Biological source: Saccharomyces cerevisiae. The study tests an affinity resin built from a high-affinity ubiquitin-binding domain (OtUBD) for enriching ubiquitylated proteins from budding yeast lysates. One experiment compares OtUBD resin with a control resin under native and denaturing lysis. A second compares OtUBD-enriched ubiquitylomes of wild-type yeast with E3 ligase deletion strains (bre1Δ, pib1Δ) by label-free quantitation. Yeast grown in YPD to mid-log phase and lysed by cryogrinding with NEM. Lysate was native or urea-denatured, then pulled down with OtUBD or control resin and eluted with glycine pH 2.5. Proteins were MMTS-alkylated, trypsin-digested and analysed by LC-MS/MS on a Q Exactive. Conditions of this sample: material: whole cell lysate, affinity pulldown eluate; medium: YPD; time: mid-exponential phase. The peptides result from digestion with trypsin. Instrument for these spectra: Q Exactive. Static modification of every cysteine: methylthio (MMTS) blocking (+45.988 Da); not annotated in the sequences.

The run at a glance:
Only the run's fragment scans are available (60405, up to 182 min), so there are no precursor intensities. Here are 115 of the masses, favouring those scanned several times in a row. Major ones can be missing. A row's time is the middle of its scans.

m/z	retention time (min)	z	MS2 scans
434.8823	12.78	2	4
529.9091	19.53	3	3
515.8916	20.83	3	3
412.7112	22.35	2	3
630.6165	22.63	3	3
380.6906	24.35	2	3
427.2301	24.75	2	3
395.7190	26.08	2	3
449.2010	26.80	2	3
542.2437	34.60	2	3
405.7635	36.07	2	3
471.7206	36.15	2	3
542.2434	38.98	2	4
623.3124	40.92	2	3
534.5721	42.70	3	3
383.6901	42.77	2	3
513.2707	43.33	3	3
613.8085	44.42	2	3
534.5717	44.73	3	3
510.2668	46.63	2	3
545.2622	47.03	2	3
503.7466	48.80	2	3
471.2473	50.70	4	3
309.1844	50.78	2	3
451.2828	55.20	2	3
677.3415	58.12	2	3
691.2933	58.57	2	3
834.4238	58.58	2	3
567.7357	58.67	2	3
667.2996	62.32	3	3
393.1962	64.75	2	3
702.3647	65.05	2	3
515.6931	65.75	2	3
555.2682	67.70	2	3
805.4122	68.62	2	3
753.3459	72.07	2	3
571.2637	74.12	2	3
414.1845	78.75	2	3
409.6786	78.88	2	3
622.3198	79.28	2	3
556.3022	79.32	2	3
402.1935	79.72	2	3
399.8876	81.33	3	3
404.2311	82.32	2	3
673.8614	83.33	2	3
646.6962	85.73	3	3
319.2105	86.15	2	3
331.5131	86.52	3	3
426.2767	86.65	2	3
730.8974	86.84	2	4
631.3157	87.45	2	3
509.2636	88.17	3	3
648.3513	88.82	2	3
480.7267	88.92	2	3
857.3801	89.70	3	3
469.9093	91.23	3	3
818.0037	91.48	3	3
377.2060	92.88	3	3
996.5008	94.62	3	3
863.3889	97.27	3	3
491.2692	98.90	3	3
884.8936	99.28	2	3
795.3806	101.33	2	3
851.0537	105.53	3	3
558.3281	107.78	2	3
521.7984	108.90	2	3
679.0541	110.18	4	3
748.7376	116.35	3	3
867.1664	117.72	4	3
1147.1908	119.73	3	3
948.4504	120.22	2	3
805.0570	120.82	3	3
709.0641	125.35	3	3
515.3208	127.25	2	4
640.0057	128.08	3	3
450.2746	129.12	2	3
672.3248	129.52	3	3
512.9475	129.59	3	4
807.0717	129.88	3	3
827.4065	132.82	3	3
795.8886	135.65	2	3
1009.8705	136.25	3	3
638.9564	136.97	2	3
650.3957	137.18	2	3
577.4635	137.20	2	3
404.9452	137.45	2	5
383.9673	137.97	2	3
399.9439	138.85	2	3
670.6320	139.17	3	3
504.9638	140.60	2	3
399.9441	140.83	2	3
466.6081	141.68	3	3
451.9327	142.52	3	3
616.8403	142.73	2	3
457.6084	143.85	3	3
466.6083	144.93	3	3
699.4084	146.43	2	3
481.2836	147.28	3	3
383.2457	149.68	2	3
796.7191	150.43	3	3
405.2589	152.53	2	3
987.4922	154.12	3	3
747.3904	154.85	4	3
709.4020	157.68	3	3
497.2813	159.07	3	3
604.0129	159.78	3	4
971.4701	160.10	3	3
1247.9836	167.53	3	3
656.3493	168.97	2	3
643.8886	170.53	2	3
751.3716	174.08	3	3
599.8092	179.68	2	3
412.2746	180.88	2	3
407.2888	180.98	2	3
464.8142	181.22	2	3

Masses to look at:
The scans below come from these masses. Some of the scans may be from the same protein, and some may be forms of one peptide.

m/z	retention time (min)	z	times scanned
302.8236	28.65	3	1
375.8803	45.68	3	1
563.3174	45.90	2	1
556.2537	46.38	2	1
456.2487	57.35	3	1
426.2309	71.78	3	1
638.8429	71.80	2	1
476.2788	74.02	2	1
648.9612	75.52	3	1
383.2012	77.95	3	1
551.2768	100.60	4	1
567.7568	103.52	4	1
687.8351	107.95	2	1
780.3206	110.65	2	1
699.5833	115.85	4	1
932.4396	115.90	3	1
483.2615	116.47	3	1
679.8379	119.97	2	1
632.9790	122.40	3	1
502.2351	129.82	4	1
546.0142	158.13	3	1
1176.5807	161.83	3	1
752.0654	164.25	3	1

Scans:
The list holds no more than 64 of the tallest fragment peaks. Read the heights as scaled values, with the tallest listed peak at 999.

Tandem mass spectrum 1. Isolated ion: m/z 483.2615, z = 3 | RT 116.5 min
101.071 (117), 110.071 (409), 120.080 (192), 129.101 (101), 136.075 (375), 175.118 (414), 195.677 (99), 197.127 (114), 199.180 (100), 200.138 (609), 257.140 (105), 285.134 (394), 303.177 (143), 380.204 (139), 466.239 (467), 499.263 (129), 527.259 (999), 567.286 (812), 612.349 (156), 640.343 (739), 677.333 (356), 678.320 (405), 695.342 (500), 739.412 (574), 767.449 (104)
Peaks accounted for:
  175.118 y1 +R
  303.177 y2 +Q
  466.239 y3 +Y
  567.286 y4 +T
  695.342 y5 +Q
  285.134 b2 +HF
  527.259 b4 +LE
  640.343 b5 +I
  677.333 y5-H2O
  678.320 y5-NH3
  380.204 b3-H2O
  257.140 a2
  499.263 a4
  612.349 a5
  101.071 immonium Q
  110.071 immonium H
  120.080 immonium F
  136.075 immonium Y
Proposed peptides:
1) HFLEILQTYQR 99%

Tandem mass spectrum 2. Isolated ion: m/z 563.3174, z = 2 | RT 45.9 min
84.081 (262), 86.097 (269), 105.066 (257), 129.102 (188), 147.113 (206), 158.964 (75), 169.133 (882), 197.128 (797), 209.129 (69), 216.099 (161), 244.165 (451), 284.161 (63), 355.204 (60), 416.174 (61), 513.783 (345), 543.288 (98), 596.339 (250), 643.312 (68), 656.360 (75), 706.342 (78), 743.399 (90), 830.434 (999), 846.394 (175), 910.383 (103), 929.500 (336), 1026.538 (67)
Peaks accounted for:
  147.113 y1 +K
  355.204 y3 +HA
  543.288 y5 +TS
  656.360 y6 +I
  743.399 y7 +S
  830.434 y8 +S
  929.500 y9 +V
  1026.538 y10 +P
  513.783 y10(2+)
  197.128 b2 +VP
  129.102 y1-H2O
  169.133 a2
  284.161 internal PVS
  84.081 immonium K-NH3
  86.097 immonium L/I
Proposed peptides:
1) VPVSSITSHAK 99%

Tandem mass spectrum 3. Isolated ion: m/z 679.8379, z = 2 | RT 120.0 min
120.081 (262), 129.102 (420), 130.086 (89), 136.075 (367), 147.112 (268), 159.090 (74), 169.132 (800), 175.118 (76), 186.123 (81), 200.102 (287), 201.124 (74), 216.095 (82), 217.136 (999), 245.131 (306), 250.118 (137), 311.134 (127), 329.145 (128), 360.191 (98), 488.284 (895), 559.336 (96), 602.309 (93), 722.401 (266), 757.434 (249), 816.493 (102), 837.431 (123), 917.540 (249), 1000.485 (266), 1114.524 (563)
Peaks accounted for:
  147.112 y1 +K
  559.336 y5
  722.401 y6 +Y
  837.431 y7 +D
  1000.485 y8 +Y
  1114.524 y9 +N
  245.131 b2 +IM
  129.102 y1-H2O
  130.086 y1-NH3
  217.136 a2
  136.075 immonium Y
Proposed peptides:
1) IMNYDYGELLK 99%

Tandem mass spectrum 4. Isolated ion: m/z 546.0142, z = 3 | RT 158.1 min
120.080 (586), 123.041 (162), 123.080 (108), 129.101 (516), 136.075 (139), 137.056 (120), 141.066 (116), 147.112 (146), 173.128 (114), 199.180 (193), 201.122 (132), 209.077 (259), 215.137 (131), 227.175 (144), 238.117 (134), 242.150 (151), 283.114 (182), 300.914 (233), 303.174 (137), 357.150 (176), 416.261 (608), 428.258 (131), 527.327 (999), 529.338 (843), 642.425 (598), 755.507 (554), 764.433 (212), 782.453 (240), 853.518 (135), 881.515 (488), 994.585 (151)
Peaks accounted for:
  303.174 y3 +AGR
  416.261 y4 +L
  529.338 y5 +L
  642.425 y6 +I
  755.507 y7 +L
  428.258 b4
  527.327 b5 +V
  782.453 b8 +PGT
  881.515 b9 +V
  994.585 b10 +L
  764.433 b8-H2O
  853.518 a9
  173.128 internal SL-CO
  199.180 internal LI-CO
  201.122 internal SL
  227.175 internal LI
  242.150 internal LAG
Proposed peptides:
1) RASLVPGTVLILLAGR 99%

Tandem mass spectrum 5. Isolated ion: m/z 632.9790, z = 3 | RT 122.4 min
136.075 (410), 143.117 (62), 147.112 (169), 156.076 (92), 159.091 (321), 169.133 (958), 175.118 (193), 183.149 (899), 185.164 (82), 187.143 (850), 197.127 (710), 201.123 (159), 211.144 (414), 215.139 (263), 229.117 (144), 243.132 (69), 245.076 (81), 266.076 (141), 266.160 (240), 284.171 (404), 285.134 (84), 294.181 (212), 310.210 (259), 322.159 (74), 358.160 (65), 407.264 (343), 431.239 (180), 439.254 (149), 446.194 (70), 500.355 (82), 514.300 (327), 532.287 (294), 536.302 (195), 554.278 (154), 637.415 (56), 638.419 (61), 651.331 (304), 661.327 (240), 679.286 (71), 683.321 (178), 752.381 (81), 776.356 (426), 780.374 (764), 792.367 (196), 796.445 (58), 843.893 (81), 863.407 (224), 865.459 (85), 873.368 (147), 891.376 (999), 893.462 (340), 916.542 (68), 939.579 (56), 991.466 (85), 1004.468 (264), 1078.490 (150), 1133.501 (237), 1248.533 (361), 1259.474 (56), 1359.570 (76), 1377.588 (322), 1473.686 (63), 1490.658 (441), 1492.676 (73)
Peaks accounted for:
  147.112 y1 +K
  284.171 y2 +H
  431.239 y3 +F
  532.287 y4 +T
  661.327 y5 +E
  776.356 y6 +D
  891.376 y7 +D
  446.194 y7(2+)
  1004.468 y8 +I
  1133.501 y9 +E
  1248.533 y10 +D
  1377.588 y11 +E
  1490.658 y12 +L
  843.893 y14(2+) +PV
  211.144 b2 +LP
  407.264 b4 +PV
  893.462 b8
  266.160 y2-H2O
  322.159 y5-H2O(2+)
  873.368 y7-H2O
  1359.570 y11-H2O
  183.149 a2
  865.459 a8
  169.133 internal PV-CO
  197.127 internal PV
  201.123 internal ID-CO
  215.139 internal LE-CO
  229.117 internal ID
  243.132 internal LE
  245.076 internal ED
  285.134 internal FH
  294.181 internal PPV
  310.210 internal PVL
  358.160 internal LED
  439.254 internal PVLE
  536.302 internal PPVLE
  554.278 internal PVLED
  651.331 internal PPVLED
  683.321 internal PVLEDE
Proposed peptides:
1) LPPVLEDEIDDETFHK 99%

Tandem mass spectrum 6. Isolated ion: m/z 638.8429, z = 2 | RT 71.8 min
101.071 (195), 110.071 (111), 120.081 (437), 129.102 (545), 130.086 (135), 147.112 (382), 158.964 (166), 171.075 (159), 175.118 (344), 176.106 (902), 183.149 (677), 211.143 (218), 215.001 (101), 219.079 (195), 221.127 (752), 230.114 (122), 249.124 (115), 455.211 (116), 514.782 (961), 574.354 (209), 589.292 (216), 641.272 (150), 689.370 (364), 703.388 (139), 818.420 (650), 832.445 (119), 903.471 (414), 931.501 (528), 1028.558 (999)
Peaks accounted for:
  147.112 y1 +K
  574.354 y5
  818.420 y7 +ED
  931.501 y8 +L
  1028.558 y9 +P
  514.782 y9(2+)
  249.124 b2 +FT
  129.102 y1-H2O
  130.086 y1-NH3
  221.127 a2
  183.149 internal PL-CO
  211.143 internal PL
  455.211 internal PLED
  641.272 internal PLEDGE
  120.081 immonium F
Proposed peptides:
1) FTPLEDGELKK 99%

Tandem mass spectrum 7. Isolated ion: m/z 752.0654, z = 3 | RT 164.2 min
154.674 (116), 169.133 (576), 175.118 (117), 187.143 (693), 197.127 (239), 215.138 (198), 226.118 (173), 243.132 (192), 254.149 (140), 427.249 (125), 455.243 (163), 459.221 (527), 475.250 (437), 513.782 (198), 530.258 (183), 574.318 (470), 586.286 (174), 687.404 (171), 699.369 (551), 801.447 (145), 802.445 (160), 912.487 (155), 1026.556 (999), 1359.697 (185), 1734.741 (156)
Peaks accounted for: no assignments
Proposed peptides: not identified

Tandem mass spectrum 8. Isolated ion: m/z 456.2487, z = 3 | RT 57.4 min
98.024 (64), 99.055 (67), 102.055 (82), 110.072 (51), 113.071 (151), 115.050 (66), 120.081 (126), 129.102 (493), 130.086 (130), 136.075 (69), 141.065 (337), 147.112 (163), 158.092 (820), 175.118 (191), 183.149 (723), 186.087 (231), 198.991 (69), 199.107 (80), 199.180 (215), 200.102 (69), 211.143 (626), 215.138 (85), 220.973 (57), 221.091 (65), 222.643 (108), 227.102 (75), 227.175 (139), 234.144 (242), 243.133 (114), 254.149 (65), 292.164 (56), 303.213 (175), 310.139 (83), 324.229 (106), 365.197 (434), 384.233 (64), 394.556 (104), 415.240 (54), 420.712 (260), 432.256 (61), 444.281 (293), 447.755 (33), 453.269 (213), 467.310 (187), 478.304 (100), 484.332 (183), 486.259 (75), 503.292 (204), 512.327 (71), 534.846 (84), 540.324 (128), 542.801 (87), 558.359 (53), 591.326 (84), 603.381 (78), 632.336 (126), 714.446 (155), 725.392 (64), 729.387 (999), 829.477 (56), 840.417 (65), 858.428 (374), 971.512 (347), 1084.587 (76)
Peaks accounted for:
  175.118 y1 +R
  303.213 y2 +K
  432.256 y3 +E
  503.292 y4 +A
  632.336 y5 +E
  729.387 y6 +P
  365.197 y6(2+)
  858.428 y7 +E
  971.512 y8 +I
  486.259 y8(2+)
  1084.587 y9 +L
  542.801 y9(2+)
  591.326 y10(2+) +P
  394.556 y10(3+)
  186.087 b2 +NA
  840.417 y7-H2O
  420.712 y7-H2O(2+)
  158.092 a2
  183.149 internal PL-CO
  199.107 internal EP-CO
  199.180 internal LI-CO
  211.143 internal PL
  215.138 internal IE-CO
  227.102 internal EP
  227.175 internal LI
  243.133 internal IE
  324.229 internal PLI
  453.269 internal PLIE
  102.055 immonium E
Proposed peptides:
1) NAPLIEPEAEKR 99%

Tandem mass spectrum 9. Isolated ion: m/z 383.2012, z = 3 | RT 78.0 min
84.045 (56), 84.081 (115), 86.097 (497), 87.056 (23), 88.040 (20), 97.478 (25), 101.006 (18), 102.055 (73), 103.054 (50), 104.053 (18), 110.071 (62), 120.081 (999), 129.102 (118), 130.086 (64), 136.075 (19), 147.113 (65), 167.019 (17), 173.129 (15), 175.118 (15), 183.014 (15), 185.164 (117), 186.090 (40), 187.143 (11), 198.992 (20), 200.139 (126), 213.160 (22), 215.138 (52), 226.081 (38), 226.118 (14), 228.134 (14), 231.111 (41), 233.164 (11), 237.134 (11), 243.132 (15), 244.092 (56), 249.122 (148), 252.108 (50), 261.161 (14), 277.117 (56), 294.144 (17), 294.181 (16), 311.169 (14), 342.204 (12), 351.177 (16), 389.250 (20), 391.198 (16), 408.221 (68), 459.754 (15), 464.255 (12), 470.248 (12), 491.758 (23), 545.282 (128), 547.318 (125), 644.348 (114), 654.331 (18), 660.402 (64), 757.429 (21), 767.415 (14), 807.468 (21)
Peaks accounted for:
  147.113 y1 +K
  294.181 y2 +F
  408.221 y3 +N
  545.282 y4 +H
  644.348 y5 +V
  757.429 y6 +I
  277.117 b2 +FE
  129.102 y1-H2O
  130.086 y1-NH3
  391.198 y3-NH3
  491.758 y8-H2O(2+)
  249.122 a2
  185.164 internal IV-CO
  200.139 internal NI-CO
  213.160 internal IV
  226.081 internal EN-H2O
  228.134 internal NI
  237.134 internal VH
  244.092 internal EN
  252.108 internal HN
  351.177 internal VHN
  84.045 immonium E-H2O
  84.081 immonium K-NH3
  86.097 immonium L/I
  87.056 immonium N
  102.055 immonium E
  110.071 immonium H
  120.081 immonium F
Proposed peptides:
1) FENIVHNFK 99%

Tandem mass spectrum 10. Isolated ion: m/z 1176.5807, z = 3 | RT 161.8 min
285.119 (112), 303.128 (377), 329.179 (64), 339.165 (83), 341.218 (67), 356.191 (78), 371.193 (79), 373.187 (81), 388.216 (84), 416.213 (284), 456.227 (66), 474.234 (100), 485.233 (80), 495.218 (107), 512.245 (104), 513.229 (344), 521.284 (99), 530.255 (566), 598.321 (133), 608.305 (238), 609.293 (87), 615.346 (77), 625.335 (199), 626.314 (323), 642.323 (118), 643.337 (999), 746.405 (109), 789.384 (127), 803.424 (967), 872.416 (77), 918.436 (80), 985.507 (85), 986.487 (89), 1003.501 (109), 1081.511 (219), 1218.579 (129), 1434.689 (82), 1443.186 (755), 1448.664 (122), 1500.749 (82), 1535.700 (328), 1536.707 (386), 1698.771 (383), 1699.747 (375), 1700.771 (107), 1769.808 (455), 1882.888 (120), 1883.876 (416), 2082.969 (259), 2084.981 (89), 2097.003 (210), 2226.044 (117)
Peaks accounted for:
  521.284 y5
  746.405 y7 +PQ
  803.424 y8 +G
  918.436 y9 +D
  1081.511 y10 +Y
  1218.579 y11 +H
  1448.664 y13 +TE
  1535.700 y14 +S
  1698.771 y15 +Y
  1769.808 y16 +A
  1882.888 y17 +L
  2097.003 y19 +TL
  2226.044 y20 +E
  1443.186 y26(2+)
  303.128 b3 +SSQ
  416.213 b4 +L
  530.255 b5 +N
  643.337 b6 +I
  1434.689 y26-NH3(2+)
  285.119 b3-H2O
  512.245 b5-H2O
  513.229 b5-NH3
  625.335 b6-H2O
  626.314 b6-NH3
  388.216 a4
  615.346 a6
  329.179 internal SQL
  341.218 internal LNI
  356.191 internal QLN
  373.187 internal PQF
  474.234 internal PQFT
  1536.707 y14+i
Proposed peptides:
1) SSQLNIPQFTSVETLLAYSTEHYDGPQSSLSK 99%

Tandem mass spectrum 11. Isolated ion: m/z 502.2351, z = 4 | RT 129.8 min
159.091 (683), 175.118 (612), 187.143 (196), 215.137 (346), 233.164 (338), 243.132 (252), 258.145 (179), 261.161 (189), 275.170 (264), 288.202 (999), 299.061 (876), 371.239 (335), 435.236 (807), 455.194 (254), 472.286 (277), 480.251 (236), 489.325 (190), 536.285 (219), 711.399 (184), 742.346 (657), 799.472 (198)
Peaks accounted for:
  175.118 y1 +R
  288.202 y2 +L
  435.236 y3 +M(ox)
  536.285 y4 +T
  243.132 b2 +LE
  455.194 b7(2+)
  371.239 y3-CH4SO
  472.286 y4-CH4SO
  215.137 a2
  233.164 internal LF-CO
  261.161 internal LF
  159.091 immonium W
Proposed peptides:
1) LEYHNDHLFDWTM(ox)LR 90%

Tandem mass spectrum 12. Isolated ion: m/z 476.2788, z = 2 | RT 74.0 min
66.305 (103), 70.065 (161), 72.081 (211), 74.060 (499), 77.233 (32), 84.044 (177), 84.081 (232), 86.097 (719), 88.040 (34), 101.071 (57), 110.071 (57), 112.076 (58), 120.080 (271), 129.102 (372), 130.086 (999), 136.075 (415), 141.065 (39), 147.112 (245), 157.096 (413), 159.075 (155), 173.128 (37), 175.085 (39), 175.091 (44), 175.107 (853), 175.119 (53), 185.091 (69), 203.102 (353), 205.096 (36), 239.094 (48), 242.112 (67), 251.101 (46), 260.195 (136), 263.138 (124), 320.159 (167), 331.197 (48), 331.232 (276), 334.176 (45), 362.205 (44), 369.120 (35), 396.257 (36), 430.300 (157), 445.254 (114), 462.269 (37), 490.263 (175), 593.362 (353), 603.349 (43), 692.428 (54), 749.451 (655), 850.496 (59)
Peaks accounted for:
  147.112 y1 +K
  260.195 y2 +L
  331.232 y3 +A
  430.300 y4 +V
  593.362 y5 +Y
  692.428 y6 +V
  749.451 y7 +G
  850.496 y8 +T
  203.102 b2 +TT
  129.102 y1-H2O
  130.086 y1-NH3
  185.091 b2-H2O
  242.112 b3-H2O
  74.060 a1
  175.107 a2
  141.065 internal TG-H2O
  157.096 internal GV
  159.075 internal TG
  263.138 internal VY
  320.159 internal GVY
  334.176 internal YVA
  362.205 internal VYV
  72.081 immonium V
  84.081 immonium K-NH3
  86.097 immonium L/I
  136.075 immonium Y
Proposed peptides:
1) TTGVYVALK 99%

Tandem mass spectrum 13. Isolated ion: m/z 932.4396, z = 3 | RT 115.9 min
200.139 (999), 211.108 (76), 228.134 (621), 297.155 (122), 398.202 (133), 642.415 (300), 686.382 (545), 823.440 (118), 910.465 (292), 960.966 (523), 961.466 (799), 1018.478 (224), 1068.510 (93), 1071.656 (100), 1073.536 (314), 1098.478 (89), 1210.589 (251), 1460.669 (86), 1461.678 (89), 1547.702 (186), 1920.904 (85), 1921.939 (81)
Peaks accounted for:
  686.382 y6
  823.440 y7 +H
  910.465 y8 +S
  1073.536 y9 +Y
  1210.589 y10 +H
  1460.669 y12 +SY
  1547.702 y13 +S
  1920.904 y16 +PLY
  960.966 y16(2+)
  1018.478 y17(2+) +D
  228.134 b2 +NL
  211.108 b2-NH3
  297.155 b3-H2O
  398.202 b4-H2O
  1068.510 b10-NH3
  200.139 a2
  961.466 y16(2+)+i
  1461.678 y12+i
Proposed peptides:
1) NLSTMNVDPLYSSYHYSHPTLAER 90%

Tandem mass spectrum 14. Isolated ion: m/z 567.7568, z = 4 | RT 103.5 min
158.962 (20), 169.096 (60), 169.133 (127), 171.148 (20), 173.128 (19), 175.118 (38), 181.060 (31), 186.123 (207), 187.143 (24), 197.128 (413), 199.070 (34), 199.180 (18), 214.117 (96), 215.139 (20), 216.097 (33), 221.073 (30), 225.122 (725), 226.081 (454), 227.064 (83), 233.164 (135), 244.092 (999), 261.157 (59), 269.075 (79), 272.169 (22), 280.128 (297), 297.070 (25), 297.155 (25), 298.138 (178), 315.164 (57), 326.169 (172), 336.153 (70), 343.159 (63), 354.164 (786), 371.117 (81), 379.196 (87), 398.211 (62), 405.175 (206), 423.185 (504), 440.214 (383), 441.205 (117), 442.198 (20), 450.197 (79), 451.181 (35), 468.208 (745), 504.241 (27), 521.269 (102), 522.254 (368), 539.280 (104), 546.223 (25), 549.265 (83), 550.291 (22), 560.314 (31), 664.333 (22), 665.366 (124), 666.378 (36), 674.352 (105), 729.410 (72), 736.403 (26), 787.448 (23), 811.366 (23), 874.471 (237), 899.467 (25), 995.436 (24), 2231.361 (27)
Peaks accounted for:
  261.157 y2 +NK
  398.211 y3 +H
  665.366 y6 +GPL
  736.403 y7 +A
  899.467 y8 +Y
  297.070 b2 +FC
  269.075 a2
Proposed peptides:
1) FCEGTYHLAGPM(ox)YAGPLHNK 90%

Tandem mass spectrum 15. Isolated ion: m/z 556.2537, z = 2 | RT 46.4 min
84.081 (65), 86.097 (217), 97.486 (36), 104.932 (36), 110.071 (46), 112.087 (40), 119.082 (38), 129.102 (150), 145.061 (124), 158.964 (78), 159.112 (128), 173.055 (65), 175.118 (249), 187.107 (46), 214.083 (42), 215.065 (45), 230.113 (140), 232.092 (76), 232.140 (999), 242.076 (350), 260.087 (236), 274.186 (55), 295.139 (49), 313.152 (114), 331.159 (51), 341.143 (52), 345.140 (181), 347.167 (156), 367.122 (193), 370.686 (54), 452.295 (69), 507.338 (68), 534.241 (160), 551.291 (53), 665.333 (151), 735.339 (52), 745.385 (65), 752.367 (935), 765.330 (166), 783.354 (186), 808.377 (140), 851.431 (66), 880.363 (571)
Peaks accounted for: no assignments
Proposed peptides: no peptide assigned

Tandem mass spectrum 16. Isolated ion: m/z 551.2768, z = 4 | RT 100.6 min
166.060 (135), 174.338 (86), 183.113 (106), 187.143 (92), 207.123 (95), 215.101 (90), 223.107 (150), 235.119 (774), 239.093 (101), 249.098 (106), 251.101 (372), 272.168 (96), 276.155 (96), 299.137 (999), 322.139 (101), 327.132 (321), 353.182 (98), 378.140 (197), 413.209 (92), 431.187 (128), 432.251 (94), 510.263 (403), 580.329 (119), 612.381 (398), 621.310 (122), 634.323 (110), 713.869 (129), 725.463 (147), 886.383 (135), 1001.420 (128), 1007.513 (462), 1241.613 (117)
Peaks accounted for:
  276.155 y2 +EK
  413.209 y3 +H
  510.263 y4 +P
  1007.513 y9
  1241.613 y11 +PH
  621.310 y11(2+)
  327.132 b2 +YY
  299.137 a2
  322.139 internal SYA
Proposed peptides:
1) YYVTSYALPHPTEGIPHEK 90%

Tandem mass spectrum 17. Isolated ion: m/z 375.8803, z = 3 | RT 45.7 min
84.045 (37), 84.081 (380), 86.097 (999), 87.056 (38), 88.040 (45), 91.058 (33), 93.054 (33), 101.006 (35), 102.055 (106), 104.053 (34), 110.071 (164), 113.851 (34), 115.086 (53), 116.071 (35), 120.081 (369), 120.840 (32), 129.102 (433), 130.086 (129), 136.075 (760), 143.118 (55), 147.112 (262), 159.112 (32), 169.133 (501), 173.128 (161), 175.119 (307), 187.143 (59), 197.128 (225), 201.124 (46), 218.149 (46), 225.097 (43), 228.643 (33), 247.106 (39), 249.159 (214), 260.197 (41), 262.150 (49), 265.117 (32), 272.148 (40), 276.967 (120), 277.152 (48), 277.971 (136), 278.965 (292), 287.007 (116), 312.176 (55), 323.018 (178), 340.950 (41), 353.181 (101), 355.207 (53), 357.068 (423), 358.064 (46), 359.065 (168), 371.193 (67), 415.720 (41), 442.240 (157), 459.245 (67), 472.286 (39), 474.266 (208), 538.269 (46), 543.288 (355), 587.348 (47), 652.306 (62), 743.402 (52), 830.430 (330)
The same neutral mass as scan 2, at another charge and at about the same time. Recurring here: scan 2's b2, y1, y3, y5, y7 and y8.
Peaks accounted for:
  147.112 y1 +K
  218.149 y2 +A
  355.207 y3 +H
  442.240 y4 +S
  543.288 y5 +T
  272.148 y5(2+)
  743.402 y7 +SI
  830.430 y8 +S
  415.720 y8(2+)
  197.128 b2 +VP
  129.102 y1-H2O
  130.086 y1-NH3
  201.124 y2-NH3
  169.133 a2
  371.193 internal PVSS
  84.081 immonium K-NH3
  86.097 immonium L/I
  110.071 immonium H
Proposed peptides:
1) VPVSSITSHAK 99%

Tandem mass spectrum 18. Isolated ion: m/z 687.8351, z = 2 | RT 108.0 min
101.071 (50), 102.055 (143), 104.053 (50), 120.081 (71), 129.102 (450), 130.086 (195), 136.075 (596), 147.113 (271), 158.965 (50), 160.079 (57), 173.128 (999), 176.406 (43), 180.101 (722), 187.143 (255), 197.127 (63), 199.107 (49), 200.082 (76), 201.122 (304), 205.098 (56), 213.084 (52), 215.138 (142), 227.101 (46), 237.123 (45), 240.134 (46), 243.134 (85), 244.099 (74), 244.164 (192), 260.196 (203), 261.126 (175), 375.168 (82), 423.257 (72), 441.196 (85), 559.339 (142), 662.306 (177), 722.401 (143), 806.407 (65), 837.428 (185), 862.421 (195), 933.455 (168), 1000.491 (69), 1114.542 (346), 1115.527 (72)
Relative to scan 3, the neutral mass is about 15.99 Da heavier. Shared peaks include that scan's y1, y5, y6, y7, y8 and y9. Shifted by that mass: scan 3's b2 to 261.126.
Peaks accounted for:
  147.113 y1 +K
  260.196 y2 +L
  559.339 y5 +GEL
  722.401 y6 +Y
  837.428 y7 +D
  1000.491 y8 +Y
  1114.542 y9 +N
  261.126 b2 +IM(ox)
  375.168 b3 +N
  129.102 y1-H2O
  130.086 y1-NH3
  197.127 b2-CH4SO
  102.055 immonium E
  104.053 immonium M
  136.075 immonium Y
Proposed peptides:
1) IM(ox)NYDYGELLK 99%

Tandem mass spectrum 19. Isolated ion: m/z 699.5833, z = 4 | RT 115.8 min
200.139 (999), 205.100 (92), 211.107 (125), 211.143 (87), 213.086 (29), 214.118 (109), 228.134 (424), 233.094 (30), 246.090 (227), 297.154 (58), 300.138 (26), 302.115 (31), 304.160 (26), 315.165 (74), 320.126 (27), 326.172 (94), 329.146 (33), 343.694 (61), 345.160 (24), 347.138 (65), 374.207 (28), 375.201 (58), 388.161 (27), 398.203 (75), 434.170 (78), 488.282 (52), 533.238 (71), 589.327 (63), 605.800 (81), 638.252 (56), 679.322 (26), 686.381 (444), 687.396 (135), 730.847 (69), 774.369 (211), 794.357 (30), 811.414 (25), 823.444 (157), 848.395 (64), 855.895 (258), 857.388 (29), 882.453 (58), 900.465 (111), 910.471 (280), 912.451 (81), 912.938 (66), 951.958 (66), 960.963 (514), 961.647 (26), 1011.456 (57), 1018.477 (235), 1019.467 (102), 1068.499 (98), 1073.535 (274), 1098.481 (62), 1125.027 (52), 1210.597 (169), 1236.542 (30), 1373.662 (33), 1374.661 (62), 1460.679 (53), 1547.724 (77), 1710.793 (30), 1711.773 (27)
The same neutral mass as scan 13, at another charge and at about the same time. Recurring here: scan 13's y7, y8, y9, y10, y12, y13, y16(2+) and y17(2+).
Peaks accounted for:
  304.160 y2 +ER
  375.201 y3 +A
  488.282 y4 +L
  589.327 y5 +T
  686.381 y6 +P
  343.694 y6(2+)
  823.444 y7 +H
  910.471 y8 +S
  1073.535 y9 +Y
  1210.597 y10 +H
  605.800 y10(2+)
  1373.662 y11 +Y
  1460.679 y12 +S
  730.847 y12(2+)
  1547.724 y13 +S
  774.369 y13(2+)
  1710.793 y14 +Y
  855.895 y14(2+)
  912.451 y15(2+) +L
  960.963 y16(2+) +P
  1018.477 y17(2+) +D
  679.322 y17(3+)
  1125.027 y19(2+) +NV
  228.134 b2 +NL
  315.165 b3 +S
  951.958 y16-H2O(2+)
  211.107 b2-NH3
  297.154 b3-H2O
  398.203 b4-H2O
  857.388 b8-H2O
  1068.499 b10-NH3
  200.139 a2
  205.100 internal TM-CO
  211.143 internal PL
  213.086 internal DP
  214.118 internal NV
  233.094 internal TM
  246.090 internal MN
  302.115 internal STM-H2O
  320.126 internal STM
  326.172 internal DPL
  329.146 internal NVD
  345.160 internal MNV
  347.138 internal TMN
  374.207 internal PLY
  388.161 internal SYH
  434.170 internal STMN
Proposed peptides:
1) NLSTMNVDPLYSSYHYSHPTLAER 99%

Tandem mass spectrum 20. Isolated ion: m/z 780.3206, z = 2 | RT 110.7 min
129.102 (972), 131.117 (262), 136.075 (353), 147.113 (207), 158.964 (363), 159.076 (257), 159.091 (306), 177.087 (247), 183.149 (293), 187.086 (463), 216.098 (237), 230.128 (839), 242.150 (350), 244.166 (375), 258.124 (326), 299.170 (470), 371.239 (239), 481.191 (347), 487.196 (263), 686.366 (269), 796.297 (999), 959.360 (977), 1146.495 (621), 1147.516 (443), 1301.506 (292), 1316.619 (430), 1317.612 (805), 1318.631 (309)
Peaks accounted for:
  147.113 y1 +K
  481.191 y4 +CGQ
  796.297 y7 +GEE
  959.360 y8 +Y
  1301.506 y11 +DNL
  258.124 b2 +AW
  487.196 b4 +DN
  129.102 y1-H2O
  230.128 a2
  136.075 immonium Y
  159.091 immonium W
Proposed peptides:
1) AWDNLYGEECGQK at M+1 99%

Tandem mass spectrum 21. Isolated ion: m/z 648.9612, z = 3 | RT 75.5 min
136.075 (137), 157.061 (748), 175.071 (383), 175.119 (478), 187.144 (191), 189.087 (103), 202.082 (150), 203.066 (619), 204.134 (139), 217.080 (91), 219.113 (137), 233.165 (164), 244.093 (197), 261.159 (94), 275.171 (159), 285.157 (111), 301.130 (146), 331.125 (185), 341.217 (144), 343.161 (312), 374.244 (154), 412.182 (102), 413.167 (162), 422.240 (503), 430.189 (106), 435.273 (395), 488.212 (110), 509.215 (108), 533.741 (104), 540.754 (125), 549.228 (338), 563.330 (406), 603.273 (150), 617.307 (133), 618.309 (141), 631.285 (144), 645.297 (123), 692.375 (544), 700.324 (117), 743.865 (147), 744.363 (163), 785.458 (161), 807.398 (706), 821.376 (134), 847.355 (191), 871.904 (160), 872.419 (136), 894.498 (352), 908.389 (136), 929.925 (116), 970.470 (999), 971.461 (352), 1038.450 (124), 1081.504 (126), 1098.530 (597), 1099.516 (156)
Peaks accounted for:
  175.119 y1 +R
  435.273 y3 +FI
  563.330 y4 +Q
  692.375 y5 +E
  807.398 y6 +D
  970.470 y7 +Y
  1098.530 y8 +Q
  821.376 y12(2+)
  871.904 y13(2+) +T
  203.066 b2 +SD
  847.355 b7
  488.212 b8(2+) +Q
  1081.504 y8-NH3
  540.754 y8-H2O(2+)
  175.071 a2
  189.087 internal DT-CO
  217.080 internal DT
  233.165 internal FI-CO
  261.159 internal FI
  301.130 internal YH
  136.075 immonium Y
Proposed peptides:
1) SDTDKYHQYDEQFIR 99%

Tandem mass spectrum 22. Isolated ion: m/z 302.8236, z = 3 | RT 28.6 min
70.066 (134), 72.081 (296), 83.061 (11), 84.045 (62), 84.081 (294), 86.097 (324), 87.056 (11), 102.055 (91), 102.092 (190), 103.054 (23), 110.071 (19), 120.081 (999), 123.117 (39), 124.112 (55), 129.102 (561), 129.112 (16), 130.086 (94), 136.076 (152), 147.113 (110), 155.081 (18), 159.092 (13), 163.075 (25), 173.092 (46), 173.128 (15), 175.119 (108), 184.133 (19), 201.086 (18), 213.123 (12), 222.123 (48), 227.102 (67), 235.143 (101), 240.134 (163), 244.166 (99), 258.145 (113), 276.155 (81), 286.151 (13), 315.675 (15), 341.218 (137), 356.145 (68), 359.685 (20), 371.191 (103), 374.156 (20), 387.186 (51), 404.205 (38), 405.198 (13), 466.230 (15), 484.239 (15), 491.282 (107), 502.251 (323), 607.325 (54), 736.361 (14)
Peaks accounted for:
  147.113 y1 +K
  276.155 y2 +E
  405.198 y3 +E
  502.251 y4 +P
  315.675 y5(2+) +K
  129.102 y1-H2O
  130.086 y1-NH3
  258.145 y2-H2O
  387.186 y3-H2O
  484.239 y4-H2O
  371.191 y6-H2O(2+)
  356.145 internal PEE
  70.066 immonium P
  84.045 immonium E-H2O
  84.081 immonium K-NH3
  102.055 immonium E
  120.081 immonium F
Proposed peptides:
1) FEKPEEK 99%

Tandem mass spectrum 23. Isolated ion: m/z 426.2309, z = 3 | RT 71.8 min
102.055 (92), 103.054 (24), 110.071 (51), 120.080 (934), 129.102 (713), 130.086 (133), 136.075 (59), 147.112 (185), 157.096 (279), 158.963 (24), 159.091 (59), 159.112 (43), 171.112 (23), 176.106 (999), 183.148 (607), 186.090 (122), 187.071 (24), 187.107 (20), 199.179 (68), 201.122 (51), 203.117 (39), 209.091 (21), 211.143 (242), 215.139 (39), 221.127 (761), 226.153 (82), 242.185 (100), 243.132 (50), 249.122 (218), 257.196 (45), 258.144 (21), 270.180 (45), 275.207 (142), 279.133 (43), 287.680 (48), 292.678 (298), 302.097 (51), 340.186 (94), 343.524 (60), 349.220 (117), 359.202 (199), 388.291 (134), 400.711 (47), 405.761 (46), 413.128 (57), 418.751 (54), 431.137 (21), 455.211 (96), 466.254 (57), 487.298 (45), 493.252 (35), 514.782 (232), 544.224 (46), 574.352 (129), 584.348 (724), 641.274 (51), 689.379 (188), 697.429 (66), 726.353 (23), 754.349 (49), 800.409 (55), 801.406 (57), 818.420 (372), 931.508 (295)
The same neutral mass as scan 6, in a different charge state and at about the same time. Recurring here: scan 6's b2, y1, y5, y7, y8 and y9(2+).
Peaks accounted for:
  147.112 y1 +K
  275.207 y2 +K
  388.291 y3 +L
  574.352 y5 +GE
  287.680 y5(2+)
  689.379 y6 +D
  818.420 y7 +E
  931.508 y8 +L
  466.254 y8(2+)
  514.782 y9(2+) +P
  343.524 y9(3+)
  249.122 b2 +FT
  129.102 y1-H2O
  130.086 y1-NH3
  257.196 y2-H2O
  800.409 y7-H2O
  400.711 y7-H2O(2+)
  221.127 a2
  302.097 internal EDG
  340.186 internal PLE
  431.137 internal EDGE
  455.211 internal PLED
  641.274 internal PLEDGE
  102.055 immonium E
  120.080 immonium F
  801.406 y7-H2O+i
Proposed peptides:
1) FTPLEDGELKK 99%

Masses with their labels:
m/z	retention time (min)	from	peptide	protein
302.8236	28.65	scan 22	FEKPEEK	MDG1
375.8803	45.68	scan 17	VPVSSITSHAK	MDG1
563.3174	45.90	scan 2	VPVSSITSHAK	MDG1
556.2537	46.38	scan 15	no label	-
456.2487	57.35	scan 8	NAPLIEPEAEKR	MDG1
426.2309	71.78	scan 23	FTPLEDGELKK	STE24
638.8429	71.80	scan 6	FTPLEDGELKK	STE24
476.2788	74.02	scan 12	TTGVYVALK	PHO85
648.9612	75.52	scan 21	SDTDKYHQYDEQFIR	TCD2
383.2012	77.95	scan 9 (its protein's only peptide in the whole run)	FENIVHNFK	AAR2 (rests on one peptide)
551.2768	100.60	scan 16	YYVTSYALPHPTEGIPHEK	SIN3
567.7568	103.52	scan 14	FCEGTYHLAGPM(ox)YAGPLHNK	TRM1
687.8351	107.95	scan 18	IM(ox)NYDYGELLK	SGE1
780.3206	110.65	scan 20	AWDNLYGEECGQK at M+1	TRM1
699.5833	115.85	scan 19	NLSTMNVDPLYSSYHYSHPTLAER	STE24
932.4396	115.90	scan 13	NLSTMNVDPLYSSYHYSHPTLAER	STE24
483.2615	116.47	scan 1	HFLEILQTYQR	SIN3
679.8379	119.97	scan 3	IMNYDYGELLK	SGE1
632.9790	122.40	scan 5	LPPVLEDEIDDETFHK	STE24
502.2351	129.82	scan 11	LEYHNDHLFDWTM(ox)LR	HRR25
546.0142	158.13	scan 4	RASLVPGTVLILLAGR	RPL6A (or a close relative)
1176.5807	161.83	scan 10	SSQLNIPQFTSVETLLAYSTEHYDGPQSSLSK	SGE1
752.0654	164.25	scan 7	no label	-

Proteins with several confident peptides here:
- Scans 1 and 16: 2 peptides of Transcriptional regulatory protein SIN3 (SIN3, P22579). These scans cover residues 431-441 and 1336-1354 of its 1536 residues.
- Scans 2, 8, 17 and 22: 3 peptides of Signal transduction protein MDG1 (MDG1, P53885). These scans cover residues 114-125 and 277-294 of its 366 residues.
- Scans 3, 10 and 18: 2 peptides of Protein SGE1 (SGE1, P33335). These scans cover residues 201-211 and 472-503 of its 543 residues.
- Scans 5, 6, 13, 19 and 23: 3 peptides of CAAX prenyl protease 1 (STE24, P47154). These scans cover residues 46-61, 224-234 and 417-440 of its 453 residues.
- Scans 14 and 20: 2 peptides of tRNA (guanine(26)-N(2))-dimethyltransferase, mitochondrial (TRM1, P15565). These scans cover residues 79-91 and 372-391 of its 570 residues.